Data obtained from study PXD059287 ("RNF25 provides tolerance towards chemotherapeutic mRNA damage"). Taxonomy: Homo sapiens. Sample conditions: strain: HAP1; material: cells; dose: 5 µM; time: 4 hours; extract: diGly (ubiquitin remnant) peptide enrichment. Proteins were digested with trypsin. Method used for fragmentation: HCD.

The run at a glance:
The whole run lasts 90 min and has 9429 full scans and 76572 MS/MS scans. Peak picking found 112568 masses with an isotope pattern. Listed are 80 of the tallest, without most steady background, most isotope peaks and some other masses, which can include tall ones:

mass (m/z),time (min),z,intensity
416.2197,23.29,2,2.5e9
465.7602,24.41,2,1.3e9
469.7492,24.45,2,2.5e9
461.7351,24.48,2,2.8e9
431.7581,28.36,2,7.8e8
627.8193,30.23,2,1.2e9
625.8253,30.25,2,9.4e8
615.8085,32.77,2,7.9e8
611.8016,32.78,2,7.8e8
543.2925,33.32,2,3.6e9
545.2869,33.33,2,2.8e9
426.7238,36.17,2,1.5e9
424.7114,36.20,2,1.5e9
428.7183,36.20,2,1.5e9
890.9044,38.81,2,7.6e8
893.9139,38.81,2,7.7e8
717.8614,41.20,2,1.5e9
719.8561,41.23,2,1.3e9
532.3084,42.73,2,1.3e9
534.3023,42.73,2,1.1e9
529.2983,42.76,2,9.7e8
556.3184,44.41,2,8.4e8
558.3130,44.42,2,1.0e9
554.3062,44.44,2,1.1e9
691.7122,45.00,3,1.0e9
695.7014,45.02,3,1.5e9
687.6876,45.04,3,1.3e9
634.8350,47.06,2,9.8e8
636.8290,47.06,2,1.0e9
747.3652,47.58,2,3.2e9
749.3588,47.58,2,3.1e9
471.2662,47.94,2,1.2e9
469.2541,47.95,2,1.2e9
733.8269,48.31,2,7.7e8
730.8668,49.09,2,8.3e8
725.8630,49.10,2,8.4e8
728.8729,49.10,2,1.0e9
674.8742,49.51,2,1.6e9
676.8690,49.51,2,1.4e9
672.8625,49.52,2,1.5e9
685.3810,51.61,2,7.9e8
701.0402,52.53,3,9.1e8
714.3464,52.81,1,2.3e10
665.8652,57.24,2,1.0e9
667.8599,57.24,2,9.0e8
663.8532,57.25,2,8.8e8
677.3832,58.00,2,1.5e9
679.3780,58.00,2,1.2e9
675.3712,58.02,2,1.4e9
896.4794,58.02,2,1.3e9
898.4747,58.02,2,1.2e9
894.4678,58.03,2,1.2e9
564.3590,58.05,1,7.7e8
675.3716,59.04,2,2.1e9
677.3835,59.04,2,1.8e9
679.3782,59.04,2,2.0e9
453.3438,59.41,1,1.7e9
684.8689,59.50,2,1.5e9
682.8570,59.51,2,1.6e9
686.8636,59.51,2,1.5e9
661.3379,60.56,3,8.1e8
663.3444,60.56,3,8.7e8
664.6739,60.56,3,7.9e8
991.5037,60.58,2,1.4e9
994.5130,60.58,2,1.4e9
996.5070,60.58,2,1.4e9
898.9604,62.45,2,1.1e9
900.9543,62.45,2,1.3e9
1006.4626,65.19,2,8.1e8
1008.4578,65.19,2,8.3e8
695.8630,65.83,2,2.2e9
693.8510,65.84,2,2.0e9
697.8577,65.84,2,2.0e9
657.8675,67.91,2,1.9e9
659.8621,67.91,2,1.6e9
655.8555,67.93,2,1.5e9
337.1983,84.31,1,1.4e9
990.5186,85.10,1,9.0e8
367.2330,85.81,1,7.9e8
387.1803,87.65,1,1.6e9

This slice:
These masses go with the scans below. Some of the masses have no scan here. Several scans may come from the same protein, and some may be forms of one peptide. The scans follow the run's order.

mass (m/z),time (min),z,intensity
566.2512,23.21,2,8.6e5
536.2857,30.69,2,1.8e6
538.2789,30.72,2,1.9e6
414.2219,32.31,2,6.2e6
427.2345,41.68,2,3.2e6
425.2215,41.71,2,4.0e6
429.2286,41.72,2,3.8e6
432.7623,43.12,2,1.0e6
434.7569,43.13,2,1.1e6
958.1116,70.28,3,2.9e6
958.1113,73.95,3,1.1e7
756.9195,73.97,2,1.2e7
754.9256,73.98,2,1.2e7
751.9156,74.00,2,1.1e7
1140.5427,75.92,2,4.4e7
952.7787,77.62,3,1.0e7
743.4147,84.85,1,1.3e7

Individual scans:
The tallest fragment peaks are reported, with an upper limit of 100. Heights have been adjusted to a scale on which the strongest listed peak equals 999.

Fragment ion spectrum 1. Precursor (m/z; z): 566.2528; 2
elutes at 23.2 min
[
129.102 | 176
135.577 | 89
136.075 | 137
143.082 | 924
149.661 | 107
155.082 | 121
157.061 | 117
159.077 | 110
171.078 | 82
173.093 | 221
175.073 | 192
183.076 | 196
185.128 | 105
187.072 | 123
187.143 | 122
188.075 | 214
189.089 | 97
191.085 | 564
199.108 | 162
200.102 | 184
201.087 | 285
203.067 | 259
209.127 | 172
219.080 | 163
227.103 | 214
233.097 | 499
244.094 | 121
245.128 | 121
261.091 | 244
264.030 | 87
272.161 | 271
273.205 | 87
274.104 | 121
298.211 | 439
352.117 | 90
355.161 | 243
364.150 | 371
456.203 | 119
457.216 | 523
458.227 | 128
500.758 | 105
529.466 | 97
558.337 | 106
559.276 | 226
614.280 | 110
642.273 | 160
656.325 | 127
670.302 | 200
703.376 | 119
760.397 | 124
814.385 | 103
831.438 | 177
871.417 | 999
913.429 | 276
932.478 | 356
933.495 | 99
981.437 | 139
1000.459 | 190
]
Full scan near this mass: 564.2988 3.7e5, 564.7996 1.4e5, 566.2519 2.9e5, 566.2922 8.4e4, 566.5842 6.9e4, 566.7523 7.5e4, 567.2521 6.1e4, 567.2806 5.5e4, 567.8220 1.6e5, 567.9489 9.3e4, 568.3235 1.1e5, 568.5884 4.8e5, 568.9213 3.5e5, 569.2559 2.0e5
Shortlist:
- MEGGTENDLR[Label:13C(6)15N(4)] (near certain, 99%)
Source protein: Serrate RNA effector molecule homolog (SRRT, Q9BXP5)
Peak annotations: y1 185.128; a2 233.097; int(EGG) 244.094; b2 261.091; y2 298.211; y5 656.325; y8 871.417; y9 1000.459

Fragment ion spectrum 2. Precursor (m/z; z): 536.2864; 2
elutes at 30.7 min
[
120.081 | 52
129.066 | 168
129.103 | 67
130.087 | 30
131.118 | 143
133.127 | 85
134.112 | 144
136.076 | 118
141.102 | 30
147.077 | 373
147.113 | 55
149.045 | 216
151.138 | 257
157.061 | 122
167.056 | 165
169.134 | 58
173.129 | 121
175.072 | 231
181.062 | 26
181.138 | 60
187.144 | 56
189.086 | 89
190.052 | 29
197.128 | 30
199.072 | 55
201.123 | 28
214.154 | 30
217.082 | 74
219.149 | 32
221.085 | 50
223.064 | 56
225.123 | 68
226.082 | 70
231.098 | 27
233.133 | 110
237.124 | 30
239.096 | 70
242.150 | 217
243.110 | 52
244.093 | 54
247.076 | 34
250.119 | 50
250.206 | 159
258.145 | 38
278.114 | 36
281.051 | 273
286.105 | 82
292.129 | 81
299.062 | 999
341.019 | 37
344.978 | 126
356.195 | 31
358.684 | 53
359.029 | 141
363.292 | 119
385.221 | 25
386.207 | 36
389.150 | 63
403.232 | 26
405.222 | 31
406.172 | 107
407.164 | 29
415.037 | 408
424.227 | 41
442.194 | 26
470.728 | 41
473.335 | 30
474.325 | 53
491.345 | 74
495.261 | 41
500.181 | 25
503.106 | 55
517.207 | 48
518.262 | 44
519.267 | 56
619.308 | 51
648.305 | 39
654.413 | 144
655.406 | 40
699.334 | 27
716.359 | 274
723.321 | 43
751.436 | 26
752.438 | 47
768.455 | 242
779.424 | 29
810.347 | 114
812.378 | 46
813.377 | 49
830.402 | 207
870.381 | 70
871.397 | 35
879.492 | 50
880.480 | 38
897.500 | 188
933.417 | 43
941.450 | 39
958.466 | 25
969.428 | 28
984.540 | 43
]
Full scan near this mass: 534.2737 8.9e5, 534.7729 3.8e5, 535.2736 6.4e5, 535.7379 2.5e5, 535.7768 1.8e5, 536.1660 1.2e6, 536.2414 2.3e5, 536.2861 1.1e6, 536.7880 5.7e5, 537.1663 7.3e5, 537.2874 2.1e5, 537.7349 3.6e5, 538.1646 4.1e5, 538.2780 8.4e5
Shortlist:
- SSENYQIVK[Label:2H(4)] (near certain, 99%)
Source protein: Inositol 1,4,5-trisphosphate-gated calcium channel ITPR3 (ITPR3, Q14573)
Peak annotations: y1-H2O 133.127; y1-NH3 134.112; imm(Y) 136.076; a2 147.077; y1 151.138; b2-H2O 157.061; b2 175.072; y2 250.206; b3-H2O 286.105; y3 363.292; int(NYQ) 406.172; y4-NH3 474.325; y4 491.345; y5 654.413; y6-NH3 751.436; y6 768.455; y7-H2O 879.492; y7-NH3 880.480; y7 897.500; y8 984.540

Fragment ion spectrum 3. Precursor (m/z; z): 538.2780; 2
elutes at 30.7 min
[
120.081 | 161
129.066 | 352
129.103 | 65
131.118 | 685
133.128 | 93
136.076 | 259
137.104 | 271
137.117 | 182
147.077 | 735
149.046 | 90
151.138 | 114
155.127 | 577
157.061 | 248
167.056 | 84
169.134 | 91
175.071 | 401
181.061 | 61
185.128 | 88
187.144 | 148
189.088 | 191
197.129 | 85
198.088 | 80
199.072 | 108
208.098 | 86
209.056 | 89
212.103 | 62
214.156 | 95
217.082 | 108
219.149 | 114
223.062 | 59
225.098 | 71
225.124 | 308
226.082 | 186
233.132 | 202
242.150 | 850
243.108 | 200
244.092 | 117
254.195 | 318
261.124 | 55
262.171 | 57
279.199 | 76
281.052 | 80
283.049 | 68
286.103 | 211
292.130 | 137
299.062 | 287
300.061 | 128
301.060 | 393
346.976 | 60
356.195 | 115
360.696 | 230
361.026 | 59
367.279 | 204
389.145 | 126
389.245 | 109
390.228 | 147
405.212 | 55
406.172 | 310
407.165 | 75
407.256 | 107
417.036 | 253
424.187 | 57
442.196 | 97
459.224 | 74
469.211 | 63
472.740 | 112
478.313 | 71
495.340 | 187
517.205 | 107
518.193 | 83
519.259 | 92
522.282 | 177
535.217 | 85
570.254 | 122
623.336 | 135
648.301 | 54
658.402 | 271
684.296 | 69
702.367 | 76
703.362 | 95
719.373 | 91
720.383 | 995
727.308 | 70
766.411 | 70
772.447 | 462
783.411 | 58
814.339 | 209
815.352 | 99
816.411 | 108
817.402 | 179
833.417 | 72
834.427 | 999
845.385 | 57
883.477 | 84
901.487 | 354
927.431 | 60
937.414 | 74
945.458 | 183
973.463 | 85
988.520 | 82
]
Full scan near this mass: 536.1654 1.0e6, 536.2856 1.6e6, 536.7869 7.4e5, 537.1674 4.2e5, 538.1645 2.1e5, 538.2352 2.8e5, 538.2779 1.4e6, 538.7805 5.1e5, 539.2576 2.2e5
Against scan 2, this peptide measures about 3.98 Da heavier. The peaks in common include that scan's b2. Shifted by that mass: scan 2's y1 to 155.127, y2 to 254.195, y3 to 367.279, y4 to 495.340, y5 to 658.402.
Shortlist:
- SSENYQIVK[Label:13C(6)15N(2)] (near certain, 99%)
Source protein: Inositol 1,4,5-trisphosphate-gated calcium channel ITPR3 (ITPR3, Q14573)
Peak annotations: imm(Y) 136.076; y1-H2O 137.117; a2 147.077; y1 155.127; b2-H2O 157.061; b2 175.071; y2 254.195; b3-H2O 286.103; y3 367.279; int(YQI) 405.212; int(NYQ) 406.172; y4-NH3 478.313; y4 495.340; int(NYQI) 519.259; int(ENYQ) 535.217; y5 658.402; y6 772.447; y7-H2O 883.477; y7 901.487; y8 988.520

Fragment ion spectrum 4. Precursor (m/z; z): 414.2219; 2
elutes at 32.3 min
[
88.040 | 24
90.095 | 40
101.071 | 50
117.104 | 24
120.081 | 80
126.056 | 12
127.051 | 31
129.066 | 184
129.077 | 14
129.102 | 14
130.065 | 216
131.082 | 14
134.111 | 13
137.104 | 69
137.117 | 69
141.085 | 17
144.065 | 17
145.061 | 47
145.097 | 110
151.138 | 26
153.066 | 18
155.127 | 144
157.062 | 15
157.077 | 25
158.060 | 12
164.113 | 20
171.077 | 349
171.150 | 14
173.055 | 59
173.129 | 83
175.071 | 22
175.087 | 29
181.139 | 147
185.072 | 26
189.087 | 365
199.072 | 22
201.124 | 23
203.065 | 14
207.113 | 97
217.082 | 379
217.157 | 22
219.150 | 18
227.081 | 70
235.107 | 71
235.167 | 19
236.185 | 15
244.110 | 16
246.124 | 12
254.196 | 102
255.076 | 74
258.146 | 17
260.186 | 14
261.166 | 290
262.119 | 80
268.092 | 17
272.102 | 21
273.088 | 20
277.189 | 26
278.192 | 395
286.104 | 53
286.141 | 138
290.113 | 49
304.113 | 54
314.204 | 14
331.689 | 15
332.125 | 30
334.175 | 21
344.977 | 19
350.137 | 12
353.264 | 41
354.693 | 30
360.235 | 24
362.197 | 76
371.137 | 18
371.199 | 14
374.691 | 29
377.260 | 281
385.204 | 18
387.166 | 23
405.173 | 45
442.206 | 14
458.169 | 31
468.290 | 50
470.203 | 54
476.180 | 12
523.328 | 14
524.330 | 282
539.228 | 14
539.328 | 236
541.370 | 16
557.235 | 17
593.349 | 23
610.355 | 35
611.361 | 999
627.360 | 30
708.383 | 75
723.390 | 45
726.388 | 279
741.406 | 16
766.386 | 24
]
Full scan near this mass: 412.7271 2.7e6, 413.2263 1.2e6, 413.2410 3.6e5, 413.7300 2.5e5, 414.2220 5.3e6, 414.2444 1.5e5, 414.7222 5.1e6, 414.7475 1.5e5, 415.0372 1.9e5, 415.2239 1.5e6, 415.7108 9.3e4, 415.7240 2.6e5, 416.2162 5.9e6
Shortlist:
- TDSFVPR[Label:13C(6)] (near certain, 99%)
Source protein: Inositol 1,4,5-trisphosphate-gated calcium channel ITPR3 (ITPR3, Q14573)
Peak annotations: imm(D) 88.040; imm(F) 120.081; y1-NH3 164.113; int(DS-CO) 175.071; y1 181.139; a2 189.087; b2-H2O 199.072; int(DS) 203.065; int(SF-CO) 207.113; b2 217.082; int(SF) 235.107; y2-NH3 261.166; y2 278.192; b3-H2O 286.104; b3 304.113; int(DSF-H2O) 332.125; int(SFV) 334.175; int(DSF) 350.137; y6-H2O++ 354.693; y3-NH3 360.235; y3 377.260; y4 524.330; y5-H2O 593.349; y5 611.361; y6-H2O 708.383; y6 726.388

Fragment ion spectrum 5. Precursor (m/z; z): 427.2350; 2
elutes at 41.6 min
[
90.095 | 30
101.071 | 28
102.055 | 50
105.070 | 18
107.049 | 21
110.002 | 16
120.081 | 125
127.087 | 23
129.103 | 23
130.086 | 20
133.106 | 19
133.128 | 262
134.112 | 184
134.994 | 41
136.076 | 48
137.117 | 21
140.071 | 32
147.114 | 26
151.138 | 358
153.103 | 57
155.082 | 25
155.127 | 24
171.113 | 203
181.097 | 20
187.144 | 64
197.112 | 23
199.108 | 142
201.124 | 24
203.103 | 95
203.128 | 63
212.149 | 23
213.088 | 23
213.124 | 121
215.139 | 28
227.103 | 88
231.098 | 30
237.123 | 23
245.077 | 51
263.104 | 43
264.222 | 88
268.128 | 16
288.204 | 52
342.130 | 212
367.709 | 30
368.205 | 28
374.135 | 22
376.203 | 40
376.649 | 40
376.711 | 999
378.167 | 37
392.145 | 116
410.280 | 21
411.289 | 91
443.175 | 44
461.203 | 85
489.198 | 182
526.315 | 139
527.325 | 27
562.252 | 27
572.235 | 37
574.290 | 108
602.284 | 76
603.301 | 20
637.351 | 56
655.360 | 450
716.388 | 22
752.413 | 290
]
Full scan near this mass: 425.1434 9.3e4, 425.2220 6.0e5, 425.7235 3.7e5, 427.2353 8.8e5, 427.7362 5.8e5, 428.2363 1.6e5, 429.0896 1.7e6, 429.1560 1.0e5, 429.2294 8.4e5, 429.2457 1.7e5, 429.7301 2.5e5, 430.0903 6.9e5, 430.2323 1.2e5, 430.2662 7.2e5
Shortlist:
- TPEDFLK[Label:2H(4)] (near certain, 99%)
Source protein: Gamma-tubulin complex component 2 (TUBGCP2, Q9BSJ2)
Peak annotations: imm(E) 102.055; imm(F) 120.081; y1-H2O 133.128; y1-NH3 134.112; y1 151.138; a2 171.113; b2-H2O 181.097; b2 199.108; int(PE) 227.103; int(ED) 245.077; int(DF) 263.104; y2 264.222; int(PED) 342.130; y6-H2O++ 367.709; int(EDF-H2O) 374.135; y6++ 376.711; int(EDF) 392.145; y3 411.289; b4 443.175; int(PEDF) 489.198; y4 526.315; b5-H2O 572.235; int(PEDFL) 602.284; y5-H2O 637.351; y5 655.360; y6 752.413

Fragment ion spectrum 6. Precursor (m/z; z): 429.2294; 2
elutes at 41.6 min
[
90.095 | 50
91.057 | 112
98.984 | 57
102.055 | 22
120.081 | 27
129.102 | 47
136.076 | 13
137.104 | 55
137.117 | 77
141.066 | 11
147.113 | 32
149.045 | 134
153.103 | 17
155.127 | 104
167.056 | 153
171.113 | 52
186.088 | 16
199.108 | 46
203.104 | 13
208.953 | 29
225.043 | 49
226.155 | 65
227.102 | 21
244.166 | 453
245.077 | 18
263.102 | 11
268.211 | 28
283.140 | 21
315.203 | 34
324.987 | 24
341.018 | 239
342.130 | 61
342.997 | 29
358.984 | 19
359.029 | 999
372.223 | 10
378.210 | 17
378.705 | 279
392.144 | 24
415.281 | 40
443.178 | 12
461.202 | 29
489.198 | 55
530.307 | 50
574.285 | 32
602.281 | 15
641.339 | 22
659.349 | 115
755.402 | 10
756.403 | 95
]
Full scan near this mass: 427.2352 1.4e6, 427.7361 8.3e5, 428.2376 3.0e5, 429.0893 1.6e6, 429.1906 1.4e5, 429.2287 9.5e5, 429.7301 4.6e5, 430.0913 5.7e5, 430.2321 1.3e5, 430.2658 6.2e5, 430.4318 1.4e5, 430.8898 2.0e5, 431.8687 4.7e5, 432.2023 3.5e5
Relative to scan 5, the neutral mass is about 3.99 Da heavier. Recurring here: scan 5's b2 and b4. Shifted by that mass: scan 5's y1 to 155.127, y2 to 268.211, y3 to 415.281, y4 to 530.307, y5 to 659.349.
Shortlist:
- TPEDFLK[Label:13C(6)15N(2)] (near certain, 99%)
Source protein: Gamma-tubulin complex component 2 (TUBGCP2, Q9BSJ2)
Peak annotations: imm(E) 102.055; imm(F) 120.081; y1-H2O 137.117; y1 155.127; a2 171.113; b2 199.108; y2 268.211; int(PED) 342.130; y6++ 378.705; int(EDF) 392.144; y3 415.281; b4 443.178; int(PEDF) 489.198; y4 530.307; int(PEDFL) 602.281; y5-H2O 641.339; y5 659.349; y6 756.403

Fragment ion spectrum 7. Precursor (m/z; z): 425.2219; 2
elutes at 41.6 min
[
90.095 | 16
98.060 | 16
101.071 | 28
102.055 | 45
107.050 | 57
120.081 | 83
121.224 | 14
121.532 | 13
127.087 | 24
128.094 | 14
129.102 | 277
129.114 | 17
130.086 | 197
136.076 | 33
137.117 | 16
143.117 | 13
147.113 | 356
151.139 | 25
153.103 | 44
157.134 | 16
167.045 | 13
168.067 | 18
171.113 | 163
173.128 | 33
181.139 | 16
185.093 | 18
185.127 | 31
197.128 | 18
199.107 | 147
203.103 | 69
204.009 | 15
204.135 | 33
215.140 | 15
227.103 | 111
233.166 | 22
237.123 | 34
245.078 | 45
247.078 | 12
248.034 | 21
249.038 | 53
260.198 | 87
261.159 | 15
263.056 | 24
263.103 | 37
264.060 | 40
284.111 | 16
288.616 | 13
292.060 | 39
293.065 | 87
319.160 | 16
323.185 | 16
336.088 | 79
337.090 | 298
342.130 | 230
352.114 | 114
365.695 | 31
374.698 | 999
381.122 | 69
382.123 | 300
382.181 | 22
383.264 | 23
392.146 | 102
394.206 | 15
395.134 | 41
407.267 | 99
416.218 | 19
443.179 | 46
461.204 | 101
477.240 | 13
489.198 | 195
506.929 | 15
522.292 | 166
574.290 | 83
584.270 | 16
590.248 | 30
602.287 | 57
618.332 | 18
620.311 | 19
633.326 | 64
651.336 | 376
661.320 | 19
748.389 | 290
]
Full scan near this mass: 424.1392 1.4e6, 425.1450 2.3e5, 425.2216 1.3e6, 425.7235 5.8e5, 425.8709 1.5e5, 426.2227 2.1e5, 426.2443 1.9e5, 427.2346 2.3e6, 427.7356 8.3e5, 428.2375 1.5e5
Compared with scan 5, the neutral mass is about 4.03 Da lighter. Recurring here: that scan's b2 and b4. Moved by the same mass: scan 5's y1 to 147.113, y2 to 260.198, y3 to 407.267, y4 to 522.292, y5 to 651.336.
Shortlist:
- TPEDFLK (near certain, 99%)
Source protein: Gamma-tubulin complex component 2 (TUBGCP2, Q9BSJ2)
Peak annotations: imm(E) 102.055; imm(F) 120.081; y1-H2O 129.102; y1-NH3 130.086; y1 147.113; a2 171.113; b2 199.107; int(PE) 227.103; int(FL-CO) 233.166; int(ED) 245.078; y2 260.198; int(FL) 261.159; int(DF) 263.103; int(PED) 342.130; y6-H2O++ 365.695; y6++ 374.698; int(EDF) 392.146; y3 407.267; prec-H2O++ 416.218; b4 443.179; int(PEDF) 489.198; y4 522.292; b5 590.248; int(PEDFL) 602.287; y5-H2O 633.326; y5 651.336; y6 748.389

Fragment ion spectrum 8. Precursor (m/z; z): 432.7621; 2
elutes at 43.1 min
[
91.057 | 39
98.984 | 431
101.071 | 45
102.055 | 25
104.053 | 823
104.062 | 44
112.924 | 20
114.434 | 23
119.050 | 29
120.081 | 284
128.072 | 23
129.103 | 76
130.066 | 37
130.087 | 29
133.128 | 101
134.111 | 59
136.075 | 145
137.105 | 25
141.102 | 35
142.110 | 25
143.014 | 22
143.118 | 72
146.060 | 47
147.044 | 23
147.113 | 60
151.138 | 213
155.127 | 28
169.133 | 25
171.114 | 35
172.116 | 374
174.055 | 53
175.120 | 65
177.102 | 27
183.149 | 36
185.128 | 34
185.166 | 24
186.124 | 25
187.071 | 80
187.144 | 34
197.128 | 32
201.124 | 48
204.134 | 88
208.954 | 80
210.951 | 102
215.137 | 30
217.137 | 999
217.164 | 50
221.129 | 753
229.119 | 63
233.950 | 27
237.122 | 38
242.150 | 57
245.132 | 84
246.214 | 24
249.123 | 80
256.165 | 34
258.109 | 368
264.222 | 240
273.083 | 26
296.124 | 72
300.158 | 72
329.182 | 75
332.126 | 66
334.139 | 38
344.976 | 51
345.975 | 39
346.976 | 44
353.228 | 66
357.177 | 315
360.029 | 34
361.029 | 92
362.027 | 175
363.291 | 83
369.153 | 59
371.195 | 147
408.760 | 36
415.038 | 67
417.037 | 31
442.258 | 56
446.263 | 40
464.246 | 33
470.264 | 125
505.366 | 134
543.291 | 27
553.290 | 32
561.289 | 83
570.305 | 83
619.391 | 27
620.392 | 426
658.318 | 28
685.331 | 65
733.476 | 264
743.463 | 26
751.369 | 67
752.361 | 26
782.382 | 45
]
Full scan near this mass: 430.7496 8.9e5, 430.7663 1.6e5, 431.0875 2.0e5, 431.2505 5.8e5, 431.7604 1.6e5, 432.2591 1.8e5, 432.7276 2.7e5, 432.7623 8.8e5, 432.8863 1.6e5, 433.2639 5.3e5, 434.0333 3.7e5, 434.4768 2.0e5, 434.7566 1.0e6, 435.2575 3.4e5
Shortlist:
- MLDAAVIK[Label:2H(4)] (near certain, 99%)
Source protein: Serrate RNA effector molecule homolog (SRRT, Q9BXP5)
Peak annotations: imm(M) 104.053; y1-H2O 133.128; y1-NH3 134.111; y1 151.138; a2 217.137; int(AAV) 242.150; b2 245.132; y2-H2O 246.214; int(DAA) 258.109; y2 264.222; int(LDA) 300.158; int(DAAV) 357.177; y3 363.291; int(LDAA) 371.195; y5 505.366; y6 620.392; y7 733.476

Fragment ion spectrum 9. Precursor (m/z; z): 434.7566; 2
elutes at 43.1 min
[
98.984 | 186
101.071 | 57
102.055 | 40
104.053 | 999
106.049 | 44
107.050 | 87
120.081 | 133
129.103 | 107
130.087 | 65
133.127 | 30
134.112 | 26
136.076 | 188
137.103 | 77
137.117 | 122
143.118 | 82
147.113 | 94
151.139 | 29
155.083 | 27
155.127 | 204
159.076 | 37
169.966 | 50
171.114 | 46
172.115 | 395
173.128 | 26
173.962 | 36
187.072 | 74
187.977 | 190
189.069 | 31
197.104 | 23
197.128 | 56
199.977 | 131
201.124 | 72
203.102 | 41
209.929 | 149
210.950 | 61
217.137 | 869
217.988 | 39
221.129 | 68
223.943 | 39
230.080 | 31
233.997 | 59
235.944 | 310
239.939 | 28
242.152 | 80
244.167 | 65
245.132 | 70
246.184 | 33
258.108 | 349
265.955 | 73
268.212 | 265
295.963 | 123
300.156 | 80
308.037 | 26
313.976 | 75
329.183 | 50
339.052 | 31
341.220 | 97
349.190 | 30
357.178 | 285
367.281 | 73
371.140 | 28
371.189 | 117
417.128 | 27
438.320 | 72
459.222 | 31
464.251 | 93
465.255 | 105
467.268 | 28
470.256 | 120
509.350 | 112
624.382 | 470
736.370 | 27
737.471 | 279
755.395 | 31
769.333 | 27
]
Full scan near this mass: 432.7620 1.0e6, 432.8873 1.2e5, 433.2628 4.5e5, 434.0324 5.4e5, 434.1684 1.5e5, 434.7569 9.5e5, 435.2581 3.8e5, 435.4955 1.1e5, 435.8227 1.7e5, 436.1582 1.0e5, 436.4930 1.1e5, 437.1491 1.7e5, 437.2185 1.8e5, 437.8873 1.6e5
Against scan 8, the neutral mass is about 3.99 Da heavier. The peaks in common include scan 8's b2. Shifted by that mass: scan 8's y1 to 155.127, y2 to 268.212, y3 to 367.281, y5 to 509.350, y6 to 624.382.
Shortlist:
- MLDAAVIK[Label:13C(6)15N(2)] (near certain, 99%)
Source protein: Serrate RNA effector molecule homolog (SRRT, Q9BXP5)
Peak annotations: imm(M) 104.053; y1-H2O 137.117; y1 155.127; a2 217.137; int(AAV) 242.152; b2 245.132; int(DAA) 258.108; y2 268.212; int(LDA) 300.156; int(DAAV) 357.178; y3 367.281; y4 438.320; y5 509.350; y6 624.382; y7 737.471

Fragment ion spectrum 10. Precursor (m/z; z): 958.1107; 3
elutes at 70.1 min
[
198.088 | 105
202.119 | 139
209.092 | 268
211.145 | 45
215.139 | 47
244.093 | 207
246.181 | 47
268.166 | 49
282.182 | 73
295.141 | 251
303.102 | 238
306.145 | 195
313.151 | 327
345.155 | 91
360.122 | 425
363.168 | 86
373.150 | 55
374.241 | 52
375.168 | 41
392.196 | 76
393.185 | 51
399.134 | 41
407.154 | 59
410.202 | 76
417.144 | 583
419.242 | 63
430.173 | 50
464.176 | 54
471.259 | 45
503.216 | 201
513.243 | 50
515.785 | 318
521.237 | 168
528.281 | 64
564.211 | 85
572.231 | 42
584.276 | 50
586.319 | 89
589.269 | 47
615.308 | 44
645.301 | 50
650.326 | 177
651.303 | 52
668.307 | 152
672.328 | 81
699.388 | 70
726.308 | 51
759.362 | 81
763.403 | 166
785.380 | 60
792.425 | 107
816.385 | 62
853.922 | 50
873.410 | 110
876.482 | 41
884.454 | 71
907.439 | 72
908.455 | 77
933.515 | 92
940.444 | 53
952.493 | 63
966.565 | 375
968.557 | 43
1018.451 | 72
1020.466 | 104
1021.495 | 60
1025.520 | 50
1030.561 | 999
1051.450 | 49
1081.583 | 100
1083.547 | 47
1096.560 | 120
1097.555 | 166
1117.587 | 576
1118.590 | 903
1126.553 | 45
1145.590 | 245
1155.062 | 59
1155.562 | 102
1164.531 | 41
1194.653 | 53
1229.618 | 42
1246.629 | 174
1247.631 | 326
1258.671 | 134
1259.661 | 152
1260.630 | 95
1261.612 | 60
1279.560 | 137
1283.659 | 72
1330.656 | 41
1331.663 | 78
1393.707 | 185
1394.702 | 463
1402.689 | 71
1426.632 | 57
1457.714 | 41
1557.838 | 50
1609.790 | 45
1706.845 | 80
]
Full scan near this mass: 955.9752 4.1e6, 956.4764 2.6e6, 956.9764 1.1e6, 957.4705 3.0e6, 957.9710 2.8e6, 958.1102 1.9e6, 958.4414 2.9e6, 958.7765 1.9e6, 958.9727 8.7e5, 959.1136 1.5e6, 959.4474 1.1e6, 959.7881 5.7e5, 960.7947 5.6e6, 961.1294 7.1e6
Shortlist:
- [Acetyl]-MEGGFGSDFGGSGSGK[GG]LDPGLIM[Oxidation]EQVK (near certain, 99%)
Source protein: Mitochondrial import inner membrane translocase subunit Tim13 (TIMM13, Q9Y5L4)
Peak annotations: int(EGG) 244.093; y2 246.181; int(PGL) 268.166; b2 303.102; b3 360.122; y3 374.241; b4-H2O 399.134; int(FGSD) 407.154; b4 417.144; int(K[GG]LD) 471.259; y9++ 515.785; int(GK[GG]LD) 528.281; b5 564.211; y5-CH4SO 586.319; y5 650.326; y6 763.403; y7 876.482; y8 933.515; y9-CH4SO 966.565; y19++ 1025.520; y9 1030.561; y10-CH4SO 1081.583; y21++ 1126.553; y10 1145.590; y22++ 1155.062; y22++ M+1 1155.562; y11 1258.671; y13 1557.838

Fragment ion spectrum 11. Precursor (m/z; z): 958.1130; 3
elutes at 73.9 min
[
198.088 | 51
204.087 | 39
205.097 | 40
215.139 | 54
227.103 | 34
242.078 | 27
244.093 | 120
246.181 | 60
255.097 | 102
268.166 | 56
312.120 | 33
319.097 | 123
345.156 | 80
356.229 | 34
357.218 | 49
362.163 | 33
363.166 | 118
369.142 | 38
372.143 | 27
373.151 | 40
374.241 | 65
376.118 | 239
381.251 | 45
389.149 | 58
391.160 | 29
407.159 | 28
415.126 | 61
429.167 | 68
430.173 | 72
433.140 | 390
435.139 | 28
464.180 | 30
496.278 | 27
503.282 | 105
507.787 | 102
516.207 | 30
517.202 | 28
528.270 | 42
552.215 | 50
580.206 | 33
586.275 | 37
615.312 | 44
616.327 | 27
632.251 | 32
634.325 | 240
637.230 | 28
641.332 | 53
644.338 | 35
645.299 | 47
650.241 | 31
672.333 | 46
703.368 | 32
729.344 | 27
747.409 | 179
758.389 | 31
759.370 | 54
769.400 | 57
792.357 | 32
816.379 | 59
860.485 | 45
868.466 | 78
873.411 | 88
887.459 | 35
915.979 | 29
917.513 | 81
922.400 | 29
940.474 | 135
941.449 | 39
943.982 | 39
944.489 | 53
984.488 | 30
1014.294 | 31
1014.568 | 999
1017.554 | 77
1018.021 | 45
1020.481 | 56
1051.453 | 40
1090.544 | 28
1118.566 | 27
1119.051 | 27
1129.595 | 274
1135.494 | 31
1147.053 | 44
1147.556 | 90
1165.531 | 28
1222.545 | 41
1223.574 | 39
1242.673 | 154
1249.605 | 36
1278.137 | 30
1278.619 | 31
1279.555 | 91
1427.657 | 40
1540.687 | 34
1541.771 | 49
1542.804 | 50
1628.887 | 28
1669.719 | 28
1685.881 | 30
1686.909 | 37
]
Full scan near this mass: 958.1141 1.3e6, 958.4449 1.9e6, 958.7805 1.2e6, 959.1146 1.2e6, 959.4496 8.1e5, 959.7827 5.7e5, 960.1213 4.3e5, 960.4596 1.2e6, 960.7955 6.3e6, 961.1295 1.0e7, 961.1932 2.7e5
Shortlist:
- [Acetyl]-M[Oxidation]EGGFGSDFGGSGSGK[GG]LDPGLIMEQVK (near certain, 99%)
Source protein: Mitochondrial import inner membrane translocase subunit Tim13 (TIMM13, Q9Y5L4)
Peak annotations: int(GF) 205.097; int(EGG) 244.093; y2 246.181; b2-CH4SO 255.097; int(PGL) 268.166; b3-CH4SO 312.120; b2 319.097; y3-H2O 356.229; y3-NH3 357.218; b4-CH4SO 369.142; y3 374.241; b3 376.118; int(PGLI) 381.251; int(MEQ) 389.149; int(EGGF) 391.160; int(FGSD) 407.159; b4-H2O 415.126; b4 433.140; y4 503.282; y9++ 507.787; b5-CH4SO 516.207; a5 552.215; b5 580.206; y5 634.325; b6 637.230; int(PGLIME) 641.332; y6 747.409; y7 860.485; y8 917.513; y18++ 943.982; y18++ M+1 944.489; y9 1014.568; y10 1129.595; y22++ 1147.053; y22++ M+1 1147.556; y11 1242.673; y14 1628.887; y15 1685.881

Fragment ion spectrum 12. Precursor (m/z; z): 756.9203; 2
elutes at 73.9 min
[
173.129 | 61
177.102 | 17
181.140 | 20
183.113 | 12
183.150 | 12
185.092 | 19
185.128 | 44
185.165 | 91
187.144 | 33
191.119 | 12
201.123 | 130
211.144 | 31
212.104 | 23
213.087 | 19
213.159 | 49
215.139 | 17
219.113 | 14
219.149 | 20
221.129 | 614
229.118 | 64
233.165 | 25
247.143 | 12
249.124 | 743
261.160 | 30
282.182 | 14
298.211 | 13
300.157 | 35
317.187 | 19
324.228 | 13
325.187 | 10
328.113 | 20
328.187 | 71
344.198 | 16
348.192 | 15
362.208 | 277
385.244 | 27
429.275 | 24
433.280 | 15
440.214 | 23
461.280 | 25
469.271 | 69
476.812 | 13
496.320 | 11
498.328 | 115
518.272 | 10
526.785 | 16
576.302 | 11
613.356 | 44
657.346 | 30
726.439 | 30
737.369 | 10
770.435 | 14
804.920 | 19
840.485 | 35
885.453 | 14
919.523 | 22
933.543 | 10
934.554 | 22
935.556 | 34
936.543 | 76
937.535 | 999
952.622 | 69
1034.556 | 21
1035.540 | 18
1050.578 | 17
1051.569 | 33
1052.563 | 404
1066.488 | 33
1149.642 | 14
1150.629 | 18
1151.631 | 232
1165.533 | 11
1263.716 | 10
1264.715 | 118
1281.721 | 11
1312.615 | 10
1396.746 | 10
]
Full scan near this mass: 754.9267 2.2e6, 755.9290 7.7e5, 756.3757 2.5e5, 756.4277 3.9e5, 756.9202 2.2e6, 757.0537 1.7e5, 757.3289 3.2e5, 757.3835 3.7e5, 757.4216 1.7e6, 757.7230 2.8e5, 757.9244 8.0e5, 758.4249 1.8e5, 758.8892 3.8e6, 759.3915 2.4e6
Shortlist:
- TFLVDPNLDLSIR[Label:13C(6)15N(4)] (near certain, 99%)
Source protein: Gamma-tubulin complex component 2 (TUBGCP2, Q9BSJ2)
Peak annotations: int(LS-CO) 173.129; int(LS-H2O) 183.113; int(DP-CO) 185.092; y1 185.128; int(LV-CO) 185.165; int(LS) 201.123; int(PN) 212.104; int(DP) 213.087; int(LV) 213.159; a2 221.129; int(LD) 229.118; int(FL-CO) 233.165; b2 249.124; int(FL) 261.160; y2 298.211; int(PNL) 325.187; int(LVD) 328.187; b3-H2O 344.198; b3 362.208; y3 385.244; a4 433.280; int(DPNL) 440.214; b4 461.280; y8++ 469.271; y4 498.328; y9-NH3++ 518.272; y9++ 526.785; b5 576.302; y5 613.356; y6 726.439; y7 840.485; y8-H2O 919.523; y8 937.535; y9-H2O 1034.556; y9-NH3 1035.540; y9 1052.563; y10 1151.631; y11 1264.715

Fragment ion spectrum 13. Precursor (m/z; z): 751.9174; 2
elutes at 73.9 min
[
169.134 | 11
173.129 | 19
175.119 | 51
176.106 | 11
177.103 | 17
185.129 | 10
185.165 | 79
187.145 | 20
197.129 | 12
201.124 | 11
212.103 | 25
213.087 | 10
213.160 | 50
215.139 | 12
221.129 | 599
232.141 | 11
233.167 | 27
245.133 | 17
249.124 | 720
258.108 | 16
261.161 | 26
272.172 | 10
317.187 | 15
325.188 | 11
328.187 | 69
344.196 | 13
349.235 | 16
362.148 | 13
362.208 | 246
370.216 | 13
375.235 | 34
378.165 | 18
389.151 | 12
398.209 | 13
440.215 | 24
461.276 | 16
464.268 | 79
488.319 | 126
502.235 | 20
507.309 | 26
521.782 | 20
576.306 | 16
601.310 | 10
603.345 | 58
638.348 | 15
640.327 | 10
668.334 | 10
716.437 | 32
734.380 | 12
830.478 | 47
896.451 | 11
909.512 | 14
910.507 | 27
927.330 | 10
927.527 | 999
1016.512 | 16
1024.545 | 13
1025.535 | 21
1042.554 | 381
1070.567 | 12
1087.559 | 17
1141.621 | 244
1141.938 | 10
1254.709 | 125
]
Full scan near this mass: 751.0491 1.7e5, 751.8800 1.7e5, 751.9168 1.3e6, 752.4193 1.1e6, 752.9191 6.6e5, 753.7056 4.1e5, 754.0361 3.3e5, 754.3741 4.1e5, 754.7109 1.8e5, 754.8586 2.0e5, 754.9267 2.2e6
Compared with scan 12, the neutral mass is about 10.01 Da lighter. The peaks in common include that scan's b2, b3, b4 and b5. Shifted by that mass: scan 12's y1 to 175.119, y3 to 375.235, y4 to 488.319, y5 to 603.345, y6 to 716.437.
Shortlist:
- TFLVDPNLDLSIR (near certain, 99%)
Source protein: Gamma-tubulin complex component 2 (TUBGCP2, Q9BSJ2)
Peak annotations: int(LS-CO) 173.129; y1 175.119; int(LV-CO) 185.165; int(LS) 201.124; int(PN) 212.103; int(DP) 213.087; int(LV) 213.160; a2 221.129; int(FL-CO) 233.167; b2 249.124; int(FL) 261.161; int(PNL) 325.188; int(LVD) 328.187; b3-H2O 344.196; b3 362.208; y3 375.235; int(DPNL) 440.215; b4 461.276; y8++ 464.268; y4 488.319; y9++ 521.782; b5 576.306; y5 603.345; int(PNLDLS) 640.327; y6 716.437; y7 830.478; y8-H2O 909.512; y8-NH3 910.507; y8 927.527; y9-H2O 1024.545; y9-NH3 1025.535; y9 1042.554; y10 1141.621; y11 1254.709

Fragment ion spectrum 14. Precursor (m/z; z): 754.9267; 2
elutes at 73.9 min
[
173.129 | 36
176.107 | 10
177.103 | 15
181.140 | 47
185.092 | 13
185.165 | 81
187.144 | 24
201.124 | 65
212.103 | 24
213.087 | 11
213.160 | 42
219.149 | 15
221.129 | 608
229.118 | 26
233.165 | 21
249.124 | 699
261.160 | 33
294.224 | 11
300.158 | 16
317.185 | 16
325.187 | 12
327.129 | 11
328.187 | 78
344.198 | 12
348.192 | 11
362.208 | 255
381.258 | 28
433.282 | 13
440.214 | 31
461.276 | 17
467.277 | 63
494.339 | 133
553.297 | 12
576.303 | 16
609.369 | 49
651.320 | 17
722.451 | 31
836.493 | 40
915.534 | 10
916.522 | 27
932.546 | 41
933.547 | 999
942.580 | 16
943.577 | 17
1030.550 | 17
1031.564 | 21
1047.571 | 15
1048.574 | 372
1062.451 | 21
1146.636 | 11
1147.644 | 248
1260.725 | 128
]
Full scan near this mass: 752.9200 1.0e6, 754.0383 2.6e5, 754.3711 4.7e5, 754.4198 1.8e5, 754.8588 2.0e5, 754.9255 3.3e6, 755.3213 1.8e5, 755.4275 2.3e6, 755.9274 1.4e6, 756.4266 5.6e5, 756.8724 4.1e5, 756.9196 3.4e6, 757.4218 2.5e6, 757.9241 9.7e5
Against scan 13, this peptide measures about 6.02 Da heavier. The peaks in common include that scan's b2, b3, b4 and b5. Shifted by that mass: scan 13's y1 to 181.140, y3 to 381.258, y4 to 494.339, y5 to 609.369, y6 to 722.451.
Shortlist:
- TFLVDPNLDLSIR[Label:13C(6)] (near certain, 99%)
Source protein: Gamma-tubulin complex component 2 (TUBGCP2, Q9BSJ2)
Peak annotations: int(LS-CO) 173.129; y1 181.140; int(DP-CO) 185.092; int(LV-CO) 185.165; int(LS) 201.124; int(PN) 212.103; int(DP) 213.087; int(LV) 213.160; a2 221.129; int(LD) 229.118; int(FL-CO) 233.165; b2 249.124; int(FL) 261.160; y2 294.224; int(PNL) 325.187; int(DPN) 327.129; int(LVD) 328.187; b3-H2O 344.198; b3 362.208; y3 381.258; a4 433.282; int(DPNL) 440.214; b4 461.276; y8++ 467.277; y4 494.339; int(PNLDL) 553.297; b5 576.303; y5 609.369; y6 722.451; y7 836.493; y8-H2O 915.534; y8-NH3 916.522; y8 933.547; y9 1048.574; y10 1147.644; y11 1260.725

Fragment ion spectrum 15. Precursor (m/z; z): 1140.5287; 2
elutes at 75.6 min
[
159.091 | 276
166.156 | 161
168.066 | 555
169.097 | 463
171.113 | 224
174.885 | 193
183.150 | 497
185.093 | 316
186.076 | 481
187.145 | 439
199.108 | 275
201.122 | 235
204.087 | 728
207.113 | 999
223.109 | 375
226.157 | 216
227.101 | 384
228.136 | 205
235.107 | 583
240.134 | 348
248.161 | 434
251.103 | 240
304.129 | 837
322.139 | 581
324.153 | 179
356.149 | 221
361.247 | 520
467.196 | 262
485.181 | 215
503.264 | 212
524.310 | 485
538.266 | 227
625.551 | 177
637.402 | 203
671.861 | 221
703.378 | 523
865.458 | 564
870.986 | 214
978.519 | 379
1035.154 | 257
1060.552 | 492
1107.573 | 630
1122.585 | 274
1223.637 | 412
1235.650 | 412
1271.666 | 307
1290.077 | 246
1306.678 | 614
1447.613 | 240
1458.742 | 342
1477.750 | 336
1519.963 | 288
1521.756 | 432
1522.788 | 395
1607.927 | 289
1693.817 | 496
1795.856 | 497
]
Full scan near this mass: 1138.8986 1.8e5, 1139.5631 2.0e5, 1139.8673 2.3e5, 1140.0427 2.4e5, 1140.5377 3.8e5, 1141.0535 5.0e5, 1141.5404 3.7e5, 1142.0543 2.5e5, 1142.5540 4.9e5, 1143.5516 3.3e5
Shortlist:
- SFSYTGDSQAQELC[+125.0477]LYLTK with an M+1 precursor (very likely, 90%)
Source protein: Gamma-tubulin complex component 2 (TUBGCP2, Q9BSJ2)
Peak annotations: a2 207.113; b2 235.107; y2 248.161; b3-H2O 304.129; b3 322.139; y3 361.247; b4-H2O 467.196; y4 524.310; y5 637.402; y6 865.458; y7 978.519; y8 1107.573; y9 1235.650; y10 1306.678; y12 1521.756; y14 1693.817

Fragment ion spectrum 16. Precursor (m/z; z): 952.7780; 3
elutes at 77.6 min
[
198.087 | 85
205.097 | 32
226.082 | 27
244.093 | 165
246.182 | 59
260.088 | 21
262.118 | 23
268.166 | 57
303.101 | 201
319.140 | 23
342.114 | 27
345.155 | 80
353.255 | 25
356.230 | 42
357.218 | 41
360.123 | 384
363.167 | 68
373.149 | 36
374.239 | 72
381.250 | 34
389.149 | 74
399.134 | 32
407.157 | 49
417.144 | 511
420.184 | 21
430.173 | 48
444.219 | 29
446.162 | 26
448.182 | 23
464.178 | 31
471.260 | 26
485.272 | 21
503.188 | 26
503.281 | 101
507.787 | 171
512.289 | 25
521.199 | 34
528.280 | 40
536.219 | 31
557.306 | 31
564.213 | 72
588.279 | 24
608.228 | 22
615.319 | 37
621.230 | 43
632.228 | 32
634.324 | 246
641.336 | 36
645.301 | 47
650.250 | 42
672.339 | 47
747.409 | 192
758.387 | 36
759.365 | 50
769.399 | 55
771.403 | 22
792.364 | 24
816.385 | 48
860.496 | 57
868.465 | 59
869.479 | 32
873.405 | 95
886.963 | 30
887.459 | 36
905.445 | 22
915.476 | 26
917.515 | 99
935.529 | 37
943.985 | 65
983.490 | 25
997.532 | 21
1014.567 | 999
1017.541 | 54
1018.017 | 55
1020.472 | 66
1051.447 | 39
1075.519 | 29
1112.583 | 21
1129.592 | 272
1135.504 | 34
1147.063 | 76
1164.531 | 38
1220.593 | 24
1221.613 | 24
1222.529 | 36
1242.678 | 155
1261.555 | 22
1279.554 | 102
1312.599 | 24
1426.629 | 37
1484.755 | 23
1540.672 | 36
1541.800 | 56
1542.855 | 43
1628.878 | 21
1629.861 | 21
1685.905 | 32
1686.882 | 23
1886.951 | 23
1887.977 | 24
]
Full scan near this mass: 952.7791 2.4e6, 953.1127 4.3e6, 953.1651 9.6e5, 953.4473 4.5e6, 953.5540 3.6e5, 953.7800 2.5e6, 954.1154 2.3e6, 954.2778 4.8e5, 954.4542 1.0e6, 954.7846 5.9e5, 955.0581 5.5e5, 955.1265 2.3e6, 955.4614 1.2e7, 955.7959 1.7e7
Relative to scan 10, this peptide measures about 16.00 Da lighter. Recurring here: scan 10's b2, b3, b4, b5, y2 and y3. Shifted by that mass: that scan's y5 to 634.324, y6 to 747.409, y7 to 860.496, y8 to 917.515, y9 to 1014.567.
Shortlist:
- [Acetyl]-MEGGFGSDFGGSGSGK[GG]LDPGLIMEQVK (near certain, 99%)
Source protein: Mitochondrial import inner membrane translocase subunit Tim13 (TIMM13, Q9Y5L4)
Peak annotations: int(GF) 205.097; int(EGG-H2O) 226.082; int(EGG) 244.093; y2 246.182; int(GSD) 260.088; int(GGF) 262.118; int(PGL) 268.166; b2 303.101; int(GGFG) 319.140; b3-H2O 342.114; y3-H2O 356.230; y3-NH3 357.218; b3 360.123; y3 374.239; int(PGLI) 381.250; a4 389.149; b4-H2O 399.134; int(FGSD) 407.157; b4 417.144; int(GSGK[GG]) 444.219; int(K[GG]LD) 471.260; y4-H2O 485.272; y4 503.281; y9++ 507.787; int(PGLIM) 512.289; int(GK[GG]LD) 528.280; a5 536.219; b5 564.213; b6 621.230; y5 634.324; int(PGLIME) 641.336; y6 747.409; y7 860.496; y16++ 886.963; y16++ M+1 887.459; y17++ 915.476; y8 917.515; y18++ 943.985; y9-NH3 997.532; y9 1014.567; y10 1129.592; y22++ 1147.063; y23++ 1220.593; y11 1242.678; y14 1628.878; y15 1685.905; y18 1886.951

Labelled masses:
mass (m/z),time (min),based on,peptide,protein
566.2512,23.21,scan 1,MEGGTENDLR[Label:13C(6)15N(4)],SRRT
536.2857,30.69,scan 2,SSENYQIVK[Label:2H(4)],ITPR3
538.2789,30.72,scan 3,SSENYQIVK[Label:13C(6)15N(2)],ITPR3
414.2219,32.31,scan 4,TDSFVPR[Label:13C(6)],ITPR3
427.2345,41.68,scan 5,TPEDFLK[Label:2H(4)],TUBGCP2
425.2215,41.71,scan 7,TPEDFLK,TUBGCP2
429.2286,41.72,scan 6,TPEDFLK[Label:13C(6)15N(2)],TUBGCP2
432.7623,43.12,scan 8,MLDAAVIK[Label:2H(4)],SRRT
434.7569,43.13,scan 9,MLDAAVIK[Label:13C(6)15N(2)],SRRT
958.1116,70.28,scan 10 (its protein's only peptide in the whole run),[Acetyl]-MEGGFGSDFGGSGSGK[GG]LDPGLIM[Oxidation]EQVK,TIMM13 (rests on one peptide)
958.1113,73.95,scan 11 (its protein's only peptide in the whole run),[Acetyl]-M[Oxidation]EGGFGSDFGGSGSGK[GG]LDPGLIMEQVK,TIMM13 (rests on one peptide)
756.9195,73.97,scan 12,TFLVDPNLDLSIR[Label:13C(6)15N(4)],TUBGCP2
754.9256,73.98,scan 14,TFLVDPNLDLSIR[Label:13C(6)],TUBGCP2
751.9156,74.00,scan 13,TFLVDPNLDLSIR,TUBGCP2
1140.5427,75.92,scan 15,SFSYTGDSQAQELC[+125.0477]LYLTK with an M+1 precursor,TUBGCP2
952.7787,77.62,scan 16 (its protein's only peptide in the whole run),[Acetyl]-MEGGFGSDFGGSGSGK[GG]LDPGLIMEQVK,TIMM13 (rests on one peptide)
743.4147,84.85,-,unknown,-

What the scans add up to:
- Scans 1, 8 and 9: 2 peptides of Serrate RNA effector molecule homolog (SRRT, Q9BXP5). These scans cover residues 249-266 of its 876 residues.
- Scans 2, 3 and 4: 2 peptides of Inositol 1,4,5-trisphosphate-gated calcium channel ITPR3 (ITPR3, Q14573). These scans cover residues 377-383 and 1165-1173 of its 2671 residues.
- Scans 5, 6, 7, 12, 13, 14 and 15: 3 peptides of Gamma-tubulin complex component 2 (TUBGCP2, Q9BSJ2). These scans cover residues 59-65, 245-257 and 363-381 of its 902 residues.